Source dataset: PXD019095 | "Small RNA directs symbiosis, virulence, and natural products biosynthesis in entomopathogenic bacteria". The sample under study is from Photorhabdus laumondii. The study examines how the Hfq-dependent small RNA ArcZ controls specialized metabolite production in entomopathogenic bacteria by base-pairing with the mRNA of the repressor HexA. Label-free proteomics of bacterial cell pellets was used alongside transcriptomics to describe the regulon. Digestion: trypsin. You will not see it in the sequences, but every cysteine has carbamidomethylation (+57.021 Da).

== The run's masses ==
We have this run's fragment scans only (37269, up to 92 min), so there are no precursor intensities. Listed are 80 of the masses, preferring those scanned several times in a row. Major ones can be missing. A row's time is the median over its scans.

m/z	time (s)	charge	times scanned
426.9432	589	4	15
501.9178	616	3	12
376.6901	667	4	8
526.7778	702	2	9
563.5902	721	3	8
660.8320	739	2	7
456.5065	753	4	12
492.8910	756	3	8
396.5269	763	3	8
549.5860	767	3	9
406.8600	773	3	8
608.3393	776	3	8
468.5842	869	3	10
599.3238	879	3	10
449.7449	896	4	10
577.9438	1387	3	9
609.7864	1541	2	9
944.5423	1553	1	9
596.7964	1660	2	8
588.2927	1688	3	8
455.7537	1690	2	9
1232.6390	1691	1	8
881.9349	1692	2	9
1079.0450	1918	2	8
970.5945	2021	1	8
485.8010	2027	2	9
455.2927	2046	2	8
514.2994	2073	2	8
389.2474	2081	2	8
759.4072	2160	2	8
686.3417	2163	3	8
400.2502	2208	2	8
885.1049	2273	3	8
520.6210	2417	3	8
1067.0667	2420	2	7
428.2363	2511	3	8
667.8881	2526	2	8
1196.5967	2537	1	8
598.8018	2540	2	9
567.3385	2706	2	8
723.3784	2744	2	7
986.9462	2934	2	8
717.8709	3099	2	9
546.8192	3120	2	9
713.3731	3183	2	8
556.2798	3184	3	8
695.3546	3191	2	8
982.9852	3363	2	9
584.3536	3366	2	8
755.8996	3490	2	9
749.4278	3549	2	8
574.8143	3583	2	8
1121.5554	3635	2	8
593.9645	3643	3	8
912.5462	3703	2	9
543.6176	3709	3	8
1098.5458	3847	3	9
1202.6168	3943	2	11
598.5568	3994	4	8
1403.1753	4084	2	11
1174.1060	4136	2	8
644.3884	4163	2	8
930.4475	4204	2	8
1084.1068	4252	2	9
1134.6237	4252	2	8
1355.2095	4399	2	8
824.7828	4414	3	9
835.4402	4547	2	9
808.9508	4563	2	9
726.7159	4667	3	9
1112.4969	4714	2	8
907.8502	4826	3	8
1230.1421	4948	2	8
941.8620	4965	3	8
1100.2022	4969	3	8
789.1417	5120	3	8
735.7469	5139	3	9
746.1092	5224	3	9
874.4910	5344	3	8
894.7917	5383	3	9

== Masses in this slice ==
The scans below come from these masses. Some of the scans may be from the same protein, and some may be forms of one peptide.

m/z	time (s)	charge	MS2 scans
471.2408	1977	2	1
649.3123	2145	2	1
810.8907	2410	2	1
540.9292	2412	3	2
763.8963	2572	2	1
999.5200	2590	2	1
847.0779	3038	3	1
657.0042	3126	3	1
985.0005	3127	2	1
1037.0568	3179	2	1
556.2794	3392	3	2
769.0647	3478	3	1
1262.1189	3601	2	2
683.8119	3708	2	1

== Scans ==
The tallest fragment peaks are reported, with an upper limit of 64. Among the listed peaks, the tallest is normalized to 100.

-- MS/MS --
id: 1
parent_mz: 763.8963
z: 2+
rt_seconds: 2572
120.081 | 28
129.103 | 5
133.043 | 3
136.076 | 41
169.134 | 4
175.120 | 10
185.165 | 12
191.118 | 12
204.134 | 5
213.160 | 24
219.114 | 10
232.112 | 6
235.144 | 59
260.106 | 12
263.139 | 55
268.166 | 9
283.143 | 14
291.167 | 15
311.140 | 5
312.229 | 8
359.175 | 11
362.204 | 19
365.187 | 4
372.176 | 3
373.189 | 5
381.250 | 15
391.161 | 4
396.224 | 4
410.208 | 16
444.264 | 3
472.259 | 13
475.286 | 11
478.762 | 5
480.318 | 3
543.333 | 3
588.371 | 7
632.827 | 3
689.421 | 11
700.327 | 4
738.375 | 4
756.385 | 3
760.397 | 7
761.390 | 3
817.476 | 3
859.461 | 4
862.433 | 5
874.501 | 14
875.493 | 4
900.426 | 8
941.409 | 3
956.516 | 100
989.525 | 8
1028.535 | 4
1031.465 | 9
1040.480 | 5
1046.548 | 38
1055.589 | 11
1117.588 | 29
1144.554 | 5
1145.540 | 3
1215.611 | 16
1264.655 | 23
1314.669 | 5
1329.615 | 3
Assignment: VYFAGDGQTLLASGK, confident
Protein: Negative modulator of initiation of replication (seqA, A0A6L9JIT8)
Peak labels: 235.144 a2 | 263.139 b2 | 136.076 immonium Y | 1046.548 y11 | 1117.588 y12 | 120.081 immonium F | 1264.655 y13 | 362.204 y4 | 410.208 b3 | 291.167 y3 | 283.143 int. YF-CO | 874.501 y9 | 191.118 int. FA-CO | 475.286 y5 | 689.421 y7 | 219.114 int. FA | 989.525 y10 | 588.371 y6 | 204.134 y2 | 129.103 y1-H2O | 311.140 int. YF | 391.161 int. FAGD | 875.493 y9 M+1 | 1028.535 y11-H2O | 817.476 y8 | 632.827 y13++
Further peaks fit a co-eluting peptide: VLVCVPVGATQVER, charge 2, m/z 763.92; its peaks: 175.120 y1 | 213.160 b2 | 312.229 b3 | 472.259 b4 | 760.397 y7 | 859.461 y8 | 956.516 y9 | 1055.589 y10 | 1215.611 y11 | 1314.669 y12

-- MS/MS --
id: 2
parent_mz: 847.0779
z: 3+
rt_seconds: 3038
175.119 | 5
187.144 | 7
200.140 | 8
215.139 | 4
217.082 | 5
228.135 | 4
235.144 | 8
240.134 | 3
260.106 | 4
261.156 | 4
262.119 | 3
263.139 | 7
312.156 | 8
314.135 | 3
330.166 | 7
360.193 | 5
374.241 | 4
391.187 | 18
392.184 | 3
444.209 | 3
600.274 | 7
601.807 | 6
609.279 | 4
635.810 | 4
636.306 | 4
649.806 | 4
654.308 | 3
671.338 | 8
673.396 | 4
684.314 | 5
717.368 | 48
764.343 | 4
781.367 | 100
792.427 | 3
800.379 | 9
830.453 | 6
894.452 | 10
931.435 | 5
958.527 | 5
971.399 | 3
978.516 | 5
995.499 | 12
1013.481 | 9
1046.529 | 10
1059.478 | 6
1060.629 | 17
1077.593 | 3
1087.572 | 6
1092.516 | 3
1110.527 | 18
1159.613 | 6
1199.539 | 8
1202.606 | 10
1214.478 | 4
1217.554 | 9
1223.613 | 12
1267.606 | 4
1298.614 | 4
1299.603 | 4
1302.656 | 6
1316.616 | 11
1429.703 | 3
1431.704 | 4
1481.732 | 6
Assignment: AKEDNIEMQGTVLDTLPNTM(+15.99)FR, confident
Protein: Translation initiation factor IF-1 (infA, P65114)
Peak labels: 781.367 y6 | 717.368 y6-CH4SO | 391.187 y6++ | 1110.527 y9 | 1223.613 y10 | 995.499 y8 | 1316.616 b12 | 1046.529 y9-CH4SO | 894.452 y7 | 1217.554 b11 | 800.379 b7 | 671.338 b6 | 1199.539 b11-H2O | 200.140 b2 | 312.156 b3-NH3 | 600.274 b11-H2O++ | 330.166 int. LDT | 187.144 int. TL-CO | 1159.613 y10-CH4SO | 830.453 y7-CH4SO | 1059.478 b9 | 684.314 y5 | 175.119 y1 | 217.082 int. DT | 649.806 b12-H2O++ | 609.279 b11++ | 215.139 int. TL | 764.343 y6-NH3 | 260.106 int. MQ | 1299.603 b12-H2O M+1 | 228.135 int. NI | 1298.614 b12-H2O | 1092.516 y9-H2O | 654.308 b6-NH3 | 1429.703 b13 | 392.184 b7-NH3++ | 444.209 b4
Further peaks fit a co-eluting peptide: VYESQEDAVDAILGGK, charge 2, m/z 847.42; its peaks: 261.156 y3 | 263.139 b2 | 374.241 y4 | 673.396 y7 | 958.527 y10 | 1087.572 y11 | 1302.656 y13 | 1431.704 y14

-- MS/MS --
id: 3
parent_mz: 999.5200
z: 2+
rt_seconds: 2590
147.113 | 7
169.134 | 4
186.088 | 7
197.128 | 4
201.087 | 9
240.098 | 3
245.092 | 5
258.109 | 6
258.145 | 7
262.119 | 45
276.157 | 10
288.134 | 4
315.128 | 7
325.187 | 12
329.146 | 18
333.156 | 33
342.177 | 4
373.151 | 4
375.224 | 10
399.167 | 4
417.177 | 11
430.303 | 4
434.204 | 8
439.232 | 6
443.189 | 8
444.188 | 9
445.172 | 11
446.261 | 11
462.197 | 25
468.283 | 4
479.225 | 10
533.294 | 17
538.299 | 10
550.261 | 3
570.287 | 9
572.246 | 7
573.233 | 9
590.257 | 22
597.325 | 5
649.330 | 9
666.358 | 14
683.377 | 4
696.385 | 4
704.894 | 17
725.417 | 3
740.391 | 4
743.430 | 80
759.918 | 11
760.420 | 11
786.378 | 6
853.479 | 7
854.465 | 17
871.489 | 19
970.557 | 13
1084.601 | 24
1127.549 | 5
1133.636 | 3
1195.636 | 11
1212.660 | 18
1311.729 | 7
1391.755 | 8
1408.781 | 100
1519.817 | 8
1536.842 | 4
Assignment: FNAEQPVQNVQPLSAVEK, confident
Protein: Negative modulator of initiation of replication (seqA, A0A6L9JIT8)
Peak labels: 1408.781 y13 | 743.430 y7 | 262.119 b2 | 333.156 b3 | 462.197 b4 | 1084.601 y10 | 590.257 b5 | 871.489 y8 | 329.146 int. AEQ | 1212.660 y11 | 854.465 y8-NH3 | 704.894 y13++ | 533.294 y5 | 666.358 int. PVQNVQ | 970.557 y9 | 325.187 int. QPV | 760.420 y14-H2O++ M+1 | 1195.636 y11-NH3 | 446.261 y4 | 445.172 b4-NH3 | 759.918 y14-H2O++ | 276.157 y2 | 538.299 int. PVQNV | 375.224 y3 | 201.087 int. AE | 573.233 b5-NH3 | 444.188 b4-H2O | 443.189 int. NAEQ | 1519.817 y14-NH3 | 434.204 a4 | 1391.755 y13-NH3 | 258.145 y2-H2O | 315.128 int. NAE | 186.088 int. NA | 1311.729 y12 | 572.246 b5-H2O | 853.479 y8-H2O | 147.113 y1 | 258.109 int. EQ | 786.378 b7 | 439.232 int. PVQN | 1127.549 b10 | 597.325 int. PLSAVE | 245.092 b2-NH3 | 169.134 int. PV-CO | 468.283 int. PLSAV | 1536.842 y14 | 342.177 int. VQN | 696.385 y13-NH3++ | 197.128 int. PV | 240.098 int. EQ-H2O | 725.417 y7-H2O

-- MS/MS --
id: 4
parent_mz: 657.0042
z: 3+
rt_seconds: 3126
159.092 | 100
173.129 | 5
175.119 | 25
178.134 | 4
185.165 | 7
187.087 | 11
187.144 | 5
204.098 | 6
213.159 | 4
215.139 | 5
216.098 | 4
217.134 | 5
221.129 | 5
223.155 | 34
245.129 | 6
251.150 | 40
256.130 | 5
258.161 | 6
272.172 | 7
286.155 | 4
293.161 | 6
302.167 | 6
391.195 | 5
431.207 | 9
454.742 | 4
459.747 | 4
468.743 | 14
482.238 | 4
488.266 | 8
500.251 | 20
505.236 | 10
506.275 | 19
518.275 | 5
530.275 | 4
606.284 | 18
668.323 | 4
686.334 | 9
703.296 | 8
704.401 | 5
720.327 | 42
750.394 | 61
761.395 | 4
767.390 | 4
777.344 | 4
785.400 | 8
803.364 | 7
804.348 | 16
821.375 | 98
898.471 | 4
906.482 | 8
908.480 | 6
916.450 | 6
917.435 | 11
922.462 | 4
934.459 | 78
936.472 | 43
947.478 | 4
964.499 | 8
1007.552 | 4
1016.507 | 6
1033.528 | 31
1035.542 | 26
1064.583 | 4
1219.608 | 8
Assignment: HIPGTPFWVITNTNTDR, confident
Protein: Negative modulator of initiation of replication (seqA, A0A6L9JIT8)
Peak labels: 159.092 immonium W | 821.375 y7 | 934.459 y8 | 750.394 b7 | 936.472 b8 | 720.327 y6 | 251.150 b2 | 223.155 a2 | 1033.528 y9 | 1035.542 b9 | 175.119 y1 | 500.251 int. PGTPF | 506.275 b5 | 606.284 y5 | 804.348 y7-NH3 | 468.743 b8++ | 917.435 y8-NH3 | 505.236 y4 | 431.207 int. PFW | 686.334 int. PGTPFW | 488.266 b5-H2O | 703.296 y6-NH3 | 1219.608 y10 | 803.364 y7-H2O | 185.165 int. VI-CO | 245.129 int. PF | 258.161 int. WV-CO | 293.161 b6-H2O++ | 1016.507 y9-NH3 | 908.480 a8 | 302.167 b6++ | 215.139 int. IT | 518.275 b9++ | 391.195 y3 | 256.130 int. PGT | 187.144 int. IT-CO | 217.134 int. PF-CO | 1007.552 a9 | 286.155 int. WV | 530.275 int. PFWV | 216.098 int. TN | 213.159 int. VI

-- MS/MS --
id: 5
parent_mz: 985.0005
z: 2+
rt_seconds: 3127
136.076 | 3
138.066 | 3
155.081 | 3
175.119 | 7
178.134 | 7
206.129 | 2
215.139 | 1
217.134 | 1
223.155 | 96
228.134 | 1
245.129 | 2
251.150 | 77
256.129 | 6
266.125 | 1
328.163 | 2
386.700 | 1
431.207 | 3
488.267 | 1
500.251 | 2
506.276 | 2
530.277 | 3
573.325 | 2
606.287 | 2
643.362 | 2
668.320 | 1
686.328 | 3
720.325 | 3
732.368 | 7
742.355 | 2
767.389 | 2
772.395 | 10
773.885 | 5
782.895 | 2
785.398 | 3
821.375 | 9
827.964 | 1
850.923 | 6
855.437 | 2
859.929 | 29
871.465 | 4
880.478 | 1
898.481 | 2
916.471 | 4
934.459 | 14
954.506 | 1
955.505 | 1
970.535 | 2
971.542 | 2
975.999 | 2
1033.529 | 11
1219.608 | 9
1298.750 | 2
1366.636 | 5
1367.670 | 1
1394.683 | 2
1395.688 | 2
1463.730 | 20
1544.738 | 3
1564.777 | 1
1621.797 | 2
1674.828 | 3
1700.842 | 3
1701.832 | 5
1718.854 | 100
The same neutral mass as scan 4, in a different charge state and at about the same time. The peaks in common include that scan's b5, y1, y5, y6, y7, y8, y9 and y10.
Assignment: HIPGTPFWVITNTNTDR, confident
Protein: Negative modulator of initiation of replication (seqA, A0A6L9JIT8)
Peak labels: 1718.854 y15 | 223.155 a2 | 251.150 b2 | 859.929 y15++ | 1463.730 y12 | 934.459 y8 | 1033.529 y9 | 821.375 y7 | 1219.608 y10 | 732.368 y12++ | 175.119 y1 | 256.129 int. PGT | 850.923 y15-H2O++ | 773.885 y13-H2O++ | 1701.832 y15-NH3 | 916.471 y16++ | 1700.842 y15-H2O | 720.325 y6 | 530.277 int. PFWV | 686.328 int. PGTPFW | 431.207 int. PFW | 155.081 int. PG | 1621.797 y14 | 506.276 b5 | 245.129 int. PF | 500.251 int. PGTPF | 606.287 y5 | 975.999 parent-H2O++ | 643.362 int. PFWVI | 782.895 y13++ | 217.134 int. PF-CO | 488.267 b5-H2O | 215.139 int. IT | 1564.777 y13

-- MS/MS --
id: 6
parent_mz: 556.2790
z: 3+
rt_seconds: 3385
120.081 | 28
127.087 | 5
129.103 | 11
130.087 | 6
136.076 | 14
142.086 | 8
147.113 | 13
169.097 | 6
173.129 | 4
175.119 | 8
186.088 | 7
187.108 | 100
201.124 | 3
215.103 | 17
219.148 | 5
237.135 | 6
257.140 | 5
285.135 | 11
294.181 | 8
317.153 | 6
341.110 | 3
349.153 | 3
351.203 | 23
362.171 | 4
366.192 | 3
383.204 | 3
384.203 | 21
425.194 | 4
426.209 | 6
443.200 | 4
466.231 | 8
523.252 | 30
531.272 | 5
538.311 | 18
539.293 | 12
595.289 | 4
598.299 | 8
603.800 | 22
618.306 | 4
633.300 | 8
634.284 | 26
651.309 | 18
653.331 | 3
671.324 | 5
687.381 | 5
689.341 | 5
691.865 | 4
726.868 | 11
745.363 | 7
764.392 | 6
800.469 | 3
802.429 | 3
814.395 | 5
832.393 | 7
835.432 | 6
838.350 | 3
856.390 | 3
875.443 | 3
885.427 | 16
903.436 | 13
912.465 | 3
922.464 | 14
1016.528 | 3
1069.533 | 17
Assignment: none found

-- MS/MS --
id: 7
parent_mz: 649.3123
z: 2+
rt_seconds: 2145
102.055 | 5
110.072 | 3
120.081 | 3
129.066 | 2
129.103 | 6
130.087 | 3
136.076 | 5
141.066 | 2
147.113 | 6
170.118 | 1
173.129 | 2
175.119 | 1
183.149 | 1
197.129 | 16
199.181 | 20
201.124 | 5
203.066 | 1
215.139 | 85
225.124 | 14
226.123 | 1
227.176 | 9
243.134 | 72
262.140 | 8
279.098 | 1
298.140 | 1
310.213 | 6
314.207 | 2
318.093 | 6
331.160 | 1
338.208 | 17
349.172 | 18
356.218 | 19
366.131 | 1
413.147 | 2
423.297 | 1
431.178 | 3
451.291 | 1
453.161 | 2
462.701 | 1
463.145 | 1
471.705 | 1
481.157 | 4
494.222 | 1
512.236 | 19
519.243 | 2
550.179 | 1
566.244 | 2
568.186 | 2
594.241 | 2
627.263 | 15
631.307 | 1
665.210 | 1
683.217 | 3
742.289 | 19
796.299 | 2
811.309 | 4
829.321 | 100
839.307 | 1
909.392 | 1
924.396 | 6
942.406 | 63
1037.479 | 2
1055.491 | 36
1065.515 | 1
Assignment: ELLLSDDYSDK, confident
Protein: Negative modulator of initiation of replication (seqA, A0A6L9JIT8)
Peak labels: 829.321 y7 | 215.139 a2 | 243.134 b2 | 942.406 y8 | 1055.491 y9 | 199.181 int. LL-CO | 356.218 b3 | 512.236 y4 | 742.289 y6 | 349.172 y3 | 338.208 b3-H2O | 627.263 y5 | 225.124 b2-H2O | 227.176 int. LL | 262.140 y2 | 147.113 y1 | 129.103 y1-H2O | 318.093 int. SDD | 924.396 y8-H2O | 102.055 a1 | 136.076 immonium Y | 201.124 int. LS | 811.309 y7-H2O | 481.157 int. SDDY | 130.087 y1-NH3 | 431.178 int. LSDD | 1037.479 y9-H2O | 519.243 y9-H2O++ | 173.129 int. LS-CO | 314.207 int. LLS | 451.291 b4-H2O | 366.131 int. DYS | 471.705 y8++ | 494.222 y4-H2O | 331.160 y3-H2O | 462.701 y8-H2O++ | 279.098 int. DY | 226.123 b2-H2O M+1 | 203.066 int. SD

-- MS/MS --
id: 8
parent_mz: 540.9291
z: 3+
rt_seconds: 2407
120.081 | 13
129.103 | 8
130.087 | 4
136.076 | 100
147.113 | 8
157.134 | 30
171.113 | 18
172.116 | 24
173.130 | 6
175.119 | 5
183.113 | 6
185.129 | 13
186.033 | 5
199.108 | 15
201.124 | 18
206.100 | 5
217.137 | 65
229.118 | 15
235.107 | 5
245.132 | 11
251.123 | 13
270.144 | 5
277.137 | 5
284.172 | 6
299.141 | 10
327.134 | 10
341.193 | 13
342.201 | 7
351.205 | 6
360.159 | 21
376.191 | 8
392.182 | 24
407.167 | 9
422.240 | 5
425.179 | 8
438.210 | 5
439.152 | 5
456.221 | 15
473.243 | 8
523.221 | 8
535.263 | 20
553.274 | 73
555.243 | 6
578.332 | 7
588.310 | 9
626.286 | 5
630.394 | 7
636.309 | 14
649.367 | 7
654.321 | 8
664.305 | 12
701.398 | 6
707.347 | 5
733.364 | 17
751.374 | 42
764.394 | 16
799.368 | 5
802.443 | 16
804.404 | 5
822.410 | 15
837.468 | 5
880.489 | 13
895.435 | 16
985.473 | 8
Assignment: MIDLYYAPTPN(+0.98)GHK, confident
Protein: GSH-dependent disulfide bond oxidoreductase (yfcG, A0A6L9JPB4)
Peak labels: 136.076 immonium Y | 553.274 y5 | 217.137 a2 | 751.374 y7 | 392.182 int. DLY | 360.159 b3 | 171.113 int. PT-CO | 201.124 int. ID-CO | 733.364 y7-H2O | 456.221 y4 | 822.410 y8 | 229.118 int. ID | 199.108 int. PT | 636.309 b5 | 341.193 y3 | 245.132 b2 | 327.134 int. YY | 299.141 int. YY-CO | 407.167 int. PN(+0.98)GH | 376.191 y7++ | 985.473 y9 | 129.103 y1-H2O | 147.113 y1 | 654.321 y6 | 473.243 b4 | 342.201 int. IDL | 284.172 y2 | 555.243 int. DLYY | 277.137 y5++ | 235.107 int. YA | 438.210 y4-H2O | 804.404 y8-H2O | 270.144 int. APT | 799.368 b6 | 130.087 y1-NH3

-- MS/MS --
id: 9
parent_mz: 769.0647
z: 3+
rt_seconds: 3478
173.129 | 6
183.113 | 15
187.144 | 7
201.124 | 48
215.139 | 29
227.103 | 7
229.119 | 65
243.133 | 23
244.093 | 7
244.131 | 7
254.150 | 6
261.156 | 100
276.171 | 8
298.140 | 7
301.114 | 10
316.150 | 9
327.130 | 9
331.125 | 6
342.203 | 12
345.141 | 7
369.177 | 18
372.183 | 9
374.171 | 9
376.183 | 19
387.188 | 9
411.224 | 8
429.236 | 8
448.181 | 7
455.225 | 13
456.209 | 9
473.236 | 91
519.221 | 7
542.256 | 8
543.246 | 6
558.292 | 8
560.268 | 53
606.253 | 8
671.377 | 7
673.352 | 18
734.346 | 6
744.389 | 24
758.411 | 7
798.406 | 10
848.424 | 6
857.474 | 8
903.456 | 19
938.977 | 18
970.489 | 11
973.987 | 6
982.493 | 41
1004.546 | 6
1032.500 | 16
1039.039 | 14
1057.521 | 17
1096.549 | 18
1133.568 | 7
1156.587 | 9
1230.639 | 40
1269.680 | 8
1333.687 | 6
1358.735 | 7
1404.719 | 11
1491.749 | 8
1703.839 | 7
Assignment: IDISAGDQFKPEFLAISPN(+0.98)NK, fairly confident
Protein: GSH-dependent disulfide bond oxidoreductase (yfcG, A0A6L9JPB4)
Peak labels: 261.156 y2 | 473.236 y4 | 229.119 b2 | 560.268 y5 | 201.124 a2 | 982.493 y18++ | 1230.639 y11 | 744.389 y7 | 903.456 y16++ | 376.183 y3 | 938.977 y17++ | 673.352 y6 | 1096.549 y20++ | 1039.039 y19++ | 455.225 y4-H2O | 342.203 b3 | 301.114 int. GDQ | 456.209 y4-NH3 | 327.130 int. PN(+0.98)N | 316.150 int. DIS | 387.188 int. DISA | 374.171 int. PEF | 276.171 int. FK | 542.256 y5-H2O | 558.292 y10-H2O++ | 857.474 y8 | 411.224 b4-H2O | 429.236 b4 | 244.131 y2-NH3 | 244.093 int. DQ | 1358.735 y12 | 671.377 int. PEFLAI | 227.103 int. PE | 448.181 int. GDQF | 298.140 int. DIS-H2O | 973.987 y18-NH3++ | 331.125 int. SAGD | 1004.546 y9 | 543.246 y5-NH3

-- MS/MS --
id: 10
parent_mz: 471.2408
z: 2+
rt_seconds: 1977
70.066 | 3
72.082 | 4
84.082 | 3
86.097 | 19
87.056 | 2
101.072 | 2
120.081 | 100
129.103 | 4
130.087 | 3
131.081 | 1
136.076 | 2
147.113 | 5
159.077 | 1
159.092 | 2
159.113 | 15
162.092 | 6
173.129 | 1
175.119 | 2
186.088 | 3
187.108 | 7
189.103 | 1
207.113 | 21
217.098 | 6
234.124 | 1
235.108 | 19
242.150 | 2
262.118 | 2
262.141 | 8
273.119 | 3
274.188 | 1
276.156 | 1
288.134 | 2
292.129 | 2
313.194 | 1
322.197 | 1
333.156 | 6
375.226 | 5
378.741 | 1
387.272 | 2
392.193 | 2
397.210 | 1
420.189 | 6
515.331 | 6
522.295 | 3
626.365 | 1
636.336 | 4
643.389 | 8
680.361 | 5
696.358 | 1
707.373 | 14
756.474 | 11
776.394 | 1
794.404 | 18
Assignment: FSANFIDK, confident
Protein: Negative modulator of initiation of replication (seqA, A0A6L9JIT8)
Peak labels: 120.081 immonium F | 207.113 a2 | 86.097 immonium L/I | 235.108 b2 | 794.404 y7 | 707.373 y6 | 262.141 y2 | 420.189 b4 | 217.098 b2-H2O | 333.156 int. ANF | 375.226 y3 | 147.113 y1 | 636.336 y5 | 129.103 y1-H2O | 522.295 y4 | 186.088 int. AN | 84.082 immonium K-NH3 | 273.119 int. SAN | 130.087 y1-NH3 | 288.134 b3-H2O | 392.193 a4 | 87.056 immonium N | 262.118 int. NF | 234.124 int. NF-CO | 159.077 int. SA | 131.081 int. SA-CO | 776.394 y7-H2O

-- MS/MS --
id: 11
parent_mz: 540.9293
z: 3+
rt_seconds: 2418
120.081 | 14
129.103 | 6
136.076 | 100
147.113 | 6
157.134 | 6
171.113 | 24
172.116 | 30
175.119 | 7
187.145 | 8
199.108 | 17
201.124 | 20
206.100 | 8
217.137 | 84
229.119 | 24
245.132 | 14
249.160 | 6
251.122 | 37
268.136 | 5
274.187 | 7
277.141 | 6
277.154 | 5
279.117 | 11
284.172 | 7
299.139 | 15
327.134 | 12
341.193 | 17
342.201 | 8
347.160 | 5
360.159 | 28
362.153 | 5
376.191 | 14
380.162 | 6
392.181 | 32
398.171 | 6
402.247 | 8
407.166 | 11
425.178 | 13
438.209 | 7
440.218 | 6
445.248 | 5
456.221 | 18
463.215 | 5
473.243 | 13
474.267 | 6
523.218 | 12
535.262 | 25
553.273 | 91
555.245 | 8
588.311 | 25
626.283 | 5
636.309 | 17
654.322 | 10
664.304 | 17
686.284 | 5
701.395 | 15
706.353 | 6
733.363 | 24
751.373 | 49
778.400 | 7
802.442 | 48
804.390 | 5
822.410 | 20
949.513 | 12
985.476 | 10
Same precursor as scan 8 and at about the same time. The peaks in common include that scan's y4, y5, y5++, y6, y7, y7++, y8 and y9.
Assignment: MIDLYYAPTPN(+0.98)GHK, confident
Protein: GSH-dependent disulfide bond oxidoreductase (yfcG, A0A6L9JPB4)
Peak labels: 136.076 immonium Y | 553.273 y5 | 217.137 a2 | 751.373 y7 | 392.181 int. DLY | 360.159 b3 | 733.363 y7-H2O | 229.119 int. ID | 171.113 int. PT-CO | 201.124 int. ID-CO | 822.410 y8 | 456.221 y4 | 199.108 int. PT | 636.309 b5 | 341.193 y3 | 299.139 int. YY-CO | 376.191 y7++ | 245.132 b2 | 473.243 b4 | 327.134 int. YY | 407.166 int. PN(+0.98)GH | 654.322 y6 | 985.476 y9 | 342.201 int. IDL | 555.245 int. DLYY | 438.209 y4-H2O | 284.172 y2 | 129.103 y1-H2O | 147.113 y1 | 398.171 int. YYA | 249.160 int. LY-CO | 277.141 y5++ | 440.218 int. LYY | 445.248 a4 | 277.154 int. LY

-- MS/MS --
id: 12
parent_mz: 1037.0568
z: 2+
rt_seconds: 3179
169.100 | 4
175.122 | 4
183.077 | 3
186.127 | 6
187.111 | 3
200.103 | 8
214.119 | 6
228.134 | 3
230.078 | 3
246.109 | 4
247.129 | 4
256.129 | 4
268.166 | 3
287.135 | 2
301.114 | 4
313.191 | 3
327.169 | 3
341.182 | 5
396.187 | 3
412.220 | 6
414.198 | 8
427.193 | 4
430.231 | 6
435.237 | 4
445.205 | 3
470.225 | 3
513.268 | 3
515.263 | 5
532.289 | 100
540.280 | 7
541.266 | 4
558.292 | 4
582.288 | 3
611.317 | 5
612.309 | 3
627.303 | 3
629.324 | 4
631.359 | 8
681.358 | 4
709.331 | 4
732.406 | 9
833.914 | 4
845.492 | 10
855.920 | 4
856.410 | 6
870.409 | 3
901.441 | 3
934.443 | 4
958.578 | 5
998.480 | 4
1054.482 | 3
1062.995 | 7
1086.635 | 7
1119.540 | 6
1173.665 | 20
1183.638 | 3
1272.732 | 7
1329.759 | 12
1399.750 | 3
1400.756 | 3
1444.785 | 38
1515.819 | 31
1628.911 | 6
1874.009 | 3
Assignment: unknown

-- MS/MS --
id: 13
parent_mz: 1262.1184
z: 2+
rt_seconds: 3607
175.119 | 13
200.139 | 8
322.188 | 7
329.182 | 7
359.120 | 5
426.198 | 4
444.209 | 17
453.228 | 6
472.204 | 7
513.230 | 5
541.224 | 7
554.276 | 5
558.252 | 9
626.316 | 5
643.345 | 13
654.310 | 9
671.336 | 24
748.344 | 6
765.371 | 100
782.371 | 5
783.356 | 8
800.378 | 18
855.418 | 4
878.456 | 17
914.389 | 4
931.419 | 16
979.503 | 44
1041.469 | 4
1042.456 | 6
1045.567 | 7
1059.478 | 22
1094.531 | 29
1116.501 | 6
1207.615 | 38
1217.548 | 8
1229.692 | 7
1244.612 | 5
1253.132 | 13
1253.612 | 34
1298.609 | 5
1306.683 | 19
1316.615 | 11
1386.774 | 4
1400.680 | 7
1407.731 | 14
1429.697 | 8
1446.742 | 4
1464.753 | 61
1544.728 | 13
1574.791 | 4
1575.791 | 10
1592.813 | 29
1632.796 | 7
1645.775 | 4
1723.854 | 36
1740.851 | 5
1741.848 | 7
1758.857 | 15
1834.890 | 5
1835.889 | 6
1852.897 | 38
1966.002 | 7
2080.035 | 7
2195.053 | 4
Against scan 2, this peptide measures about 15.99 Da lighter. The peaks in common include scan 2's b4, b6, b7, b9, b11, b12, b13 and y1. Shifted by that mass: scan 2's y6 to 765.371, y7 to 878.456, y8 to 979.503, y9 to 1094.531, y10 to 1207.615.
Assignment: AKEDNIEMQGTVLDTLPNTMFR, confident
Protein: Translation initiation factor IF-1 (infA, P65114)
Peak labels: 765.371 y6 | 1464.753 y13 | 979.503 y8 | 1852.897 y16 | 1207.615 y10 | 1723.854 y15 | 1253.612 parent-NH3++ | 1592.813 y14 | 1094.531 y9 | 671.336 b6 | 1059.478 b9 | 1306.683 y11 | 800.378 b7 | 444.209 b4 | 878.456 y7 | 931.419 b8 | 1758.857 b16 | 1407.731 y12 | 643.345 a6 | 175.119 y1 | 1544.728 b14 | 1316.615 b12 | 1575.791 y14-NH3 | 654.310 b6-NH3 | 558.252 b5 | 200.139 b2 | 1217.548 b11 | 1429.697 b13 | 783.356 b7-NH3 | 2080.035 y18 | 541.224 b5-NH3 | 472.204 int. EDNI | 329.182 b3 | 322.188 y2 | 1741.848 b16-NH3 | 748.344 y6-NH3 | 1835.889 y16-H2O M+1 | 453.228 y3 | 1116.501 b10 | 1042.456 b9-NH3 | 1298.609 b12-H2O | 554.276 y4 | 359.120 int. EDN | 1740.851 b16-H2O | 782.371 b7-H2O | 1834.890 y16-H2O | 1645.775 b15 | 914.389 b8-NH3 | 1041.469 b9-H2O | 426.198 b4-H2O | 2195.053 y19 | 1446.742 y13-H2O | 1574.791 y14-H2O

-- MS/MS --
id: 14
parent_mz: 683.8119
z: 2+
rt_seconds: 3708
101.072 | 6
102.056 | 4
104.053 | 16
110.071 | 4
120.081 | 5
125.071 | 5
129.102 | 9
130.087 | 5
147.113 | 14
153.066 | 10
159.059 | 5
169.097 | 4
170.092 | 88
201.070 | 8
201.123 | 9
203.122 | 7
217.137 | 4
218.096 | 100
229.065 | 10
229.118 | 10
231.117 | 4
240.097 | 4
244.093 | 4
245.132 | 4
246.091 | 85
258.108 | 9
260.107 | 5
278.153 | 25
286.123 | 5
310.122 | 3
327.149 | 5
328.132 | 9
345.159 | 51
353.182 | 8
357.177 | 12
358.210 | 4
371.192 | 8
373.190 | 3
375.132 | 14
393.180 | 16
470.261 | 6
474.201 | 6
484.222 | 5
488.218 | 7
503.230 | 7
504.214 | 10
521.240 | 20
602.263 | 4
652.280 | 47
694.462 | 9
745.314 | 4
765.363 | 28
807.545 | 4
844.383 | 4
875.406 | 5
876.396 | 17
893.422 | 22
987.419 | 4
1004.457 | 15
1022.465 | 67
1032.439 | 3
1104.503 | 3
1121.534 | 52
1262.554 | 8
Assignment: NMVEQIMQDMK, confident
Protein: Negative modulator of initiation of replication (seqA, A0A6L9JIT8)
Peak labels: 218.096 a2 | 246.091 b2 | 1022.465 y8 | 1121.534 y9 | 345.159 b3 | 652.280 y5 | 765.363 y6 | 278.153 y2 | 893.422 y7 | 521.240 y4 | 876.396 y7-NH3 | 104.053 immonium M | 393.180 y3 | 1004.457 y8-H2O | 147.113 y1 | 375.132 int. MQD | 357.177 int. VEQ | 504.214 y4-NH3 | 229.065 b2-NH3 | 229.118 int. VE | 129.102 y1-H2O | 258.108 int. EQ | 328.132 b3-NH3 | 201.123 int. VE-CO | 371.192 int. EQI | 353.182 int. EQI-H2O | 488.218 int. MVEQ | 203.122 int. MV-CO | 503.230 y4-H2O | 470.261 int. VEQI | 474.201 b4 | 101.072 immonium Q | 130.087 y1-NH3 | 875.406 y7-H2O | 327.149 b3-H2O | 260.107 int. MQ | 244.093 int. QD | 217.137 int. IM-CO | 240.097 int. EQ-H2O | 245.132 int. IM | 602.263 b5 | 102.056 immonium E | 231.117 int. MV | 1104.503 y9-NH3 | 373.190 int. QIM

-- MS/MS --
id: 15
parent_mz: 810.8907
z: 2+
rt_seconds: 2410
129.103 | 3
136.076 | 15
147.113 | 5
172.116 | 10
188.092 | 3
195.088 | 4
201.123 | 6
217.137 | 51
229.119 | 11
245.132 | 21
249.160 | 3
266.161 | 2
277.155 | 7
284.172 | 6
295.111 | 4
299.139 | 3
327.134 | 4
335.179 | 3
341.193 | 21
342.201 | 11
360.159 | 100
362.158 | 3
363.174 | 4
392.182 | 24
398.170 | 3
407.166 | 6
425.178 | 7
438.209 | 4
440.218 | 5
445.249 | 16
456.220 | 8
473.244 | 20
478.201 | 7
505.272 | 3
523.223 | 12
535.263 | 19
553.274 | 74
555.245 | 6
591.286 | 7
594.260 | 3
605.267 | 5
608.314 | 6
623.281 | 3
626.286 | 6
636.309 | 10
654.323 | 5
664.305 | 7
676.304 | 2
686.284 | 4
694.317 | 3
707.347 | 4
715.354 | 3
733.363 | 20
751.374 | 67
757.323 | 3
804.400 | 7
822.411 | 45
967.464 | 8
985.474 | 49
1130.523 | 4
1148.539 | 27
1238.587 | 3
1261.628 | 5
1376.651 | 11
The same neutral mass as scan 11, at another charge and at about the same time. Shared peaks include that scan's y2, y3, y4, y5, y6, y7, y8 and y9.
Assignment: MIDLYYAPTPN(+0.98)GHK, confident
Protein: GSH-dependent disulfide bond oxidoreductase (yfcG, A0A6L9JPB4)
Peak labels: 360.159 b3 | 553.274 y5 | 751.374 y7 | 217.137 a2 | 985.474 y9 | 822.411 y8 | 1148.539 y10 | 392.182 int. DLY | 245.132 b2 | 341.193 y3 | 733.363 y7-H2O | 473.244 b4 | 445.249 a4 | 136.076 immonium Y | 229.119 int. ID | 342.201 int. IDL | 1376.651 y12 | 636.309 b5 | 967.464 b8 | 456.220 y4 | 277.155 int. LY | 804.400 y8-H2O | 555.245 int. DLYY | 608.314 a5 | 284.172 y2 | 407.166 int. PN(+0.98)GH | 201.123 int. ID-CO | 654.323 y6 | 147.113 y1 | 1261.628 y11 | 605.267 int. PTPN(+0.98)GH | 440.218 int. LYY | 438.209 y4-H2O | 327.134 int. YY | 1130.523 y10-H2O | 195.088 int. GH | 398.170 int. YYA | 249.160 int. LY-CO | 299.139 int. YY-CO | 129.103 y1-H2O | 505.272 int. IDLY | 266.161 y2-H2O

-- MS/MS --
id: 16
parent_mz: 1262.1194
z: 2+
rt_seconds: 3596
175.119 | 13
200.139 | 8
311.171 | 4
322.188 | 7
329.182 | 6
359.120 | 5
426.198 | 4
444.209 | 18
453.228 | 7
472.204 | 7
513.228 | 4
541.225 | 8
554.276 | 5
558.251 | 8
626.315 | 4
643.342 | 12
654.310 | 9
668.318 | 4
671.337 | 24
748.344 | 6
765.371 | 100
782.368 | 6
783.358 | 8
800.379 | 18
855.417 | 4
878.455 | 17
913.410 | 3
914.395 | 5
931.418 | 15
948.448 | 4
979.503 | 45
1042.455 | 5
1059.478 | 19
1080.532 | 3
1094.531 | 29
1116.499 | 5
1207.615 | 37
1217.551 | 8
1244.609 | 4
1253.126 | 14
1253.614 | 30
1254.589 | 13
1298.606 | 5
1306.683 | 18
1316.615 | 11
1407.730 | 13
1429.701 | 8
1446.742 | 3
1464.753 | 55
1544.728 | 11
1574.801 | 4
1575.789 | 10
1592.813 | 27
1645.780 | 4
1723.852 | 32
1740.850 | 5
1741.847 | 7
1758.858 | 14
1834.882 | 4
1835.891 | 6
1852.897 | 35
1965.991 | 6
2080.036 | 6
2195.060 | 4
Same precursor as scan 13 and at about the same time. Shared peaks include scan 13's y11, y12, y13, y14, y15, y16, y18 and y19.
Assignment: AKEDNIEMQGTVLDTLPNTMFR, confident
Protein: Translation initiation factor IF-1 (infA, P65114)
Peak labels: 765.371 y6 | 1464.753 y13 | 979.503 y8 | 1207.615 y10 | 1852.897 y16 | 1723.852 y15 | 1094.531 y9 | 1592.813 y14 | 671.337 b6 | 1059.478 b9 | 1306.683 y11 | 444.209 b4 | 800.379 b7 | 878.455 y7 | 931.418 b8 | 1758.858 b16 | 1407.730 y12 | 175.119 y1 | 643.342 a6 | 1316.615 b12 | 1544.728 b14 | 1575.789 y14-NH3 | 654.310 b6-NH3 | 200.139 b2 | 558.251 b5 | 541.225 b5-NH3 | 1217.551 b11 | 1429.701 b13 | 783.358 b7-NH3 | 472.204 int. EDNI | 453.228 y3 | 322.188 y2 | 1741.847 b16-NH3 | 782.368 b7-H2O | 2080.036 y18 | 1965.991 y17 | 1835.891 y16-H2O M+1 | 329.182 b3 | 748.344 y6-NH3 | 1042.455 b9-NH3 | 359.120 int. EDN | 1116.499 b10 | 1298.606 b12-H2O | 1740.850 b16-H2O | 554.276 y4 | 914.395 b8-NH3 | 1834.882 y16-H2O | 311.171 b3-H2O | 1645.780 b15 | 2195.060 y19 | 668.318 y5 | 426.198 b4-H2O | 1574.801 y14-H2O | 913.410 b8-H2O | 1446.742 y13-H2O

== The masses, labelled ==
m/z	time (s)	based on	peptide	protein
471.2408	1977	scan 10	FSANFIDK	seqA
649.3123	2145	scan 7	ELLLSDDYSDK	seqA
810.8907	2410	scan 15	MIDLYYAPTPN(+0.98)GHK	yfcG
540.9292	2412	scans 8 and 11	MIDLYYAPTPN(+0.98)GHK	yfcG
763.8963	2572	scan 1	VYFAGDGQTLLASGK	seqA
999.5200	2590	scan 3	FNAEQPVQNVQPLSAVEK	seqA
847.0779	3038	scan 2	AKEDNIEMQGTVLDTLPNTM(+15.99)FR	infA
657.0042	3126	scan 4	HIPGTPFWVITNTNTDR	seqA
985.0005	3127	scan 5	HIPGTPFWVITNTNTDR	seqA
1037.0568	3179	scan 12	unassigned	-
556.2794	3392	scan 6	unassigned	-
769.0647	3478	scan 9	IDISAGDQFKPEFLAISPN(+0.98)NK	yfcG
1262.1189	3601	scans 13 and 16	AKEDNIEMQGTVLDTLPNTMFR	infA
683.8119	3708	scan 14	NMVEQIMQDMK	seqA

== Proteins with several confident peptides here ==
- Scans 1, 3, 4, 5, 7, 10 and 14: 6 peptides of Negative modulator of initiation of replication (seqA, A0A6L9JIT8). These scans cover residues 35-52, 67-77, 112-126, 132-148 and 151-169 of its 174 residues.
- Scans 8, 9, 11 and 15: 2 peptides of GSH-dependent disulfide bond oxidoreductase (yfcG, A0A6L9JPB4). These scans cover residues 1-14 and 31-51 of its 206 residues.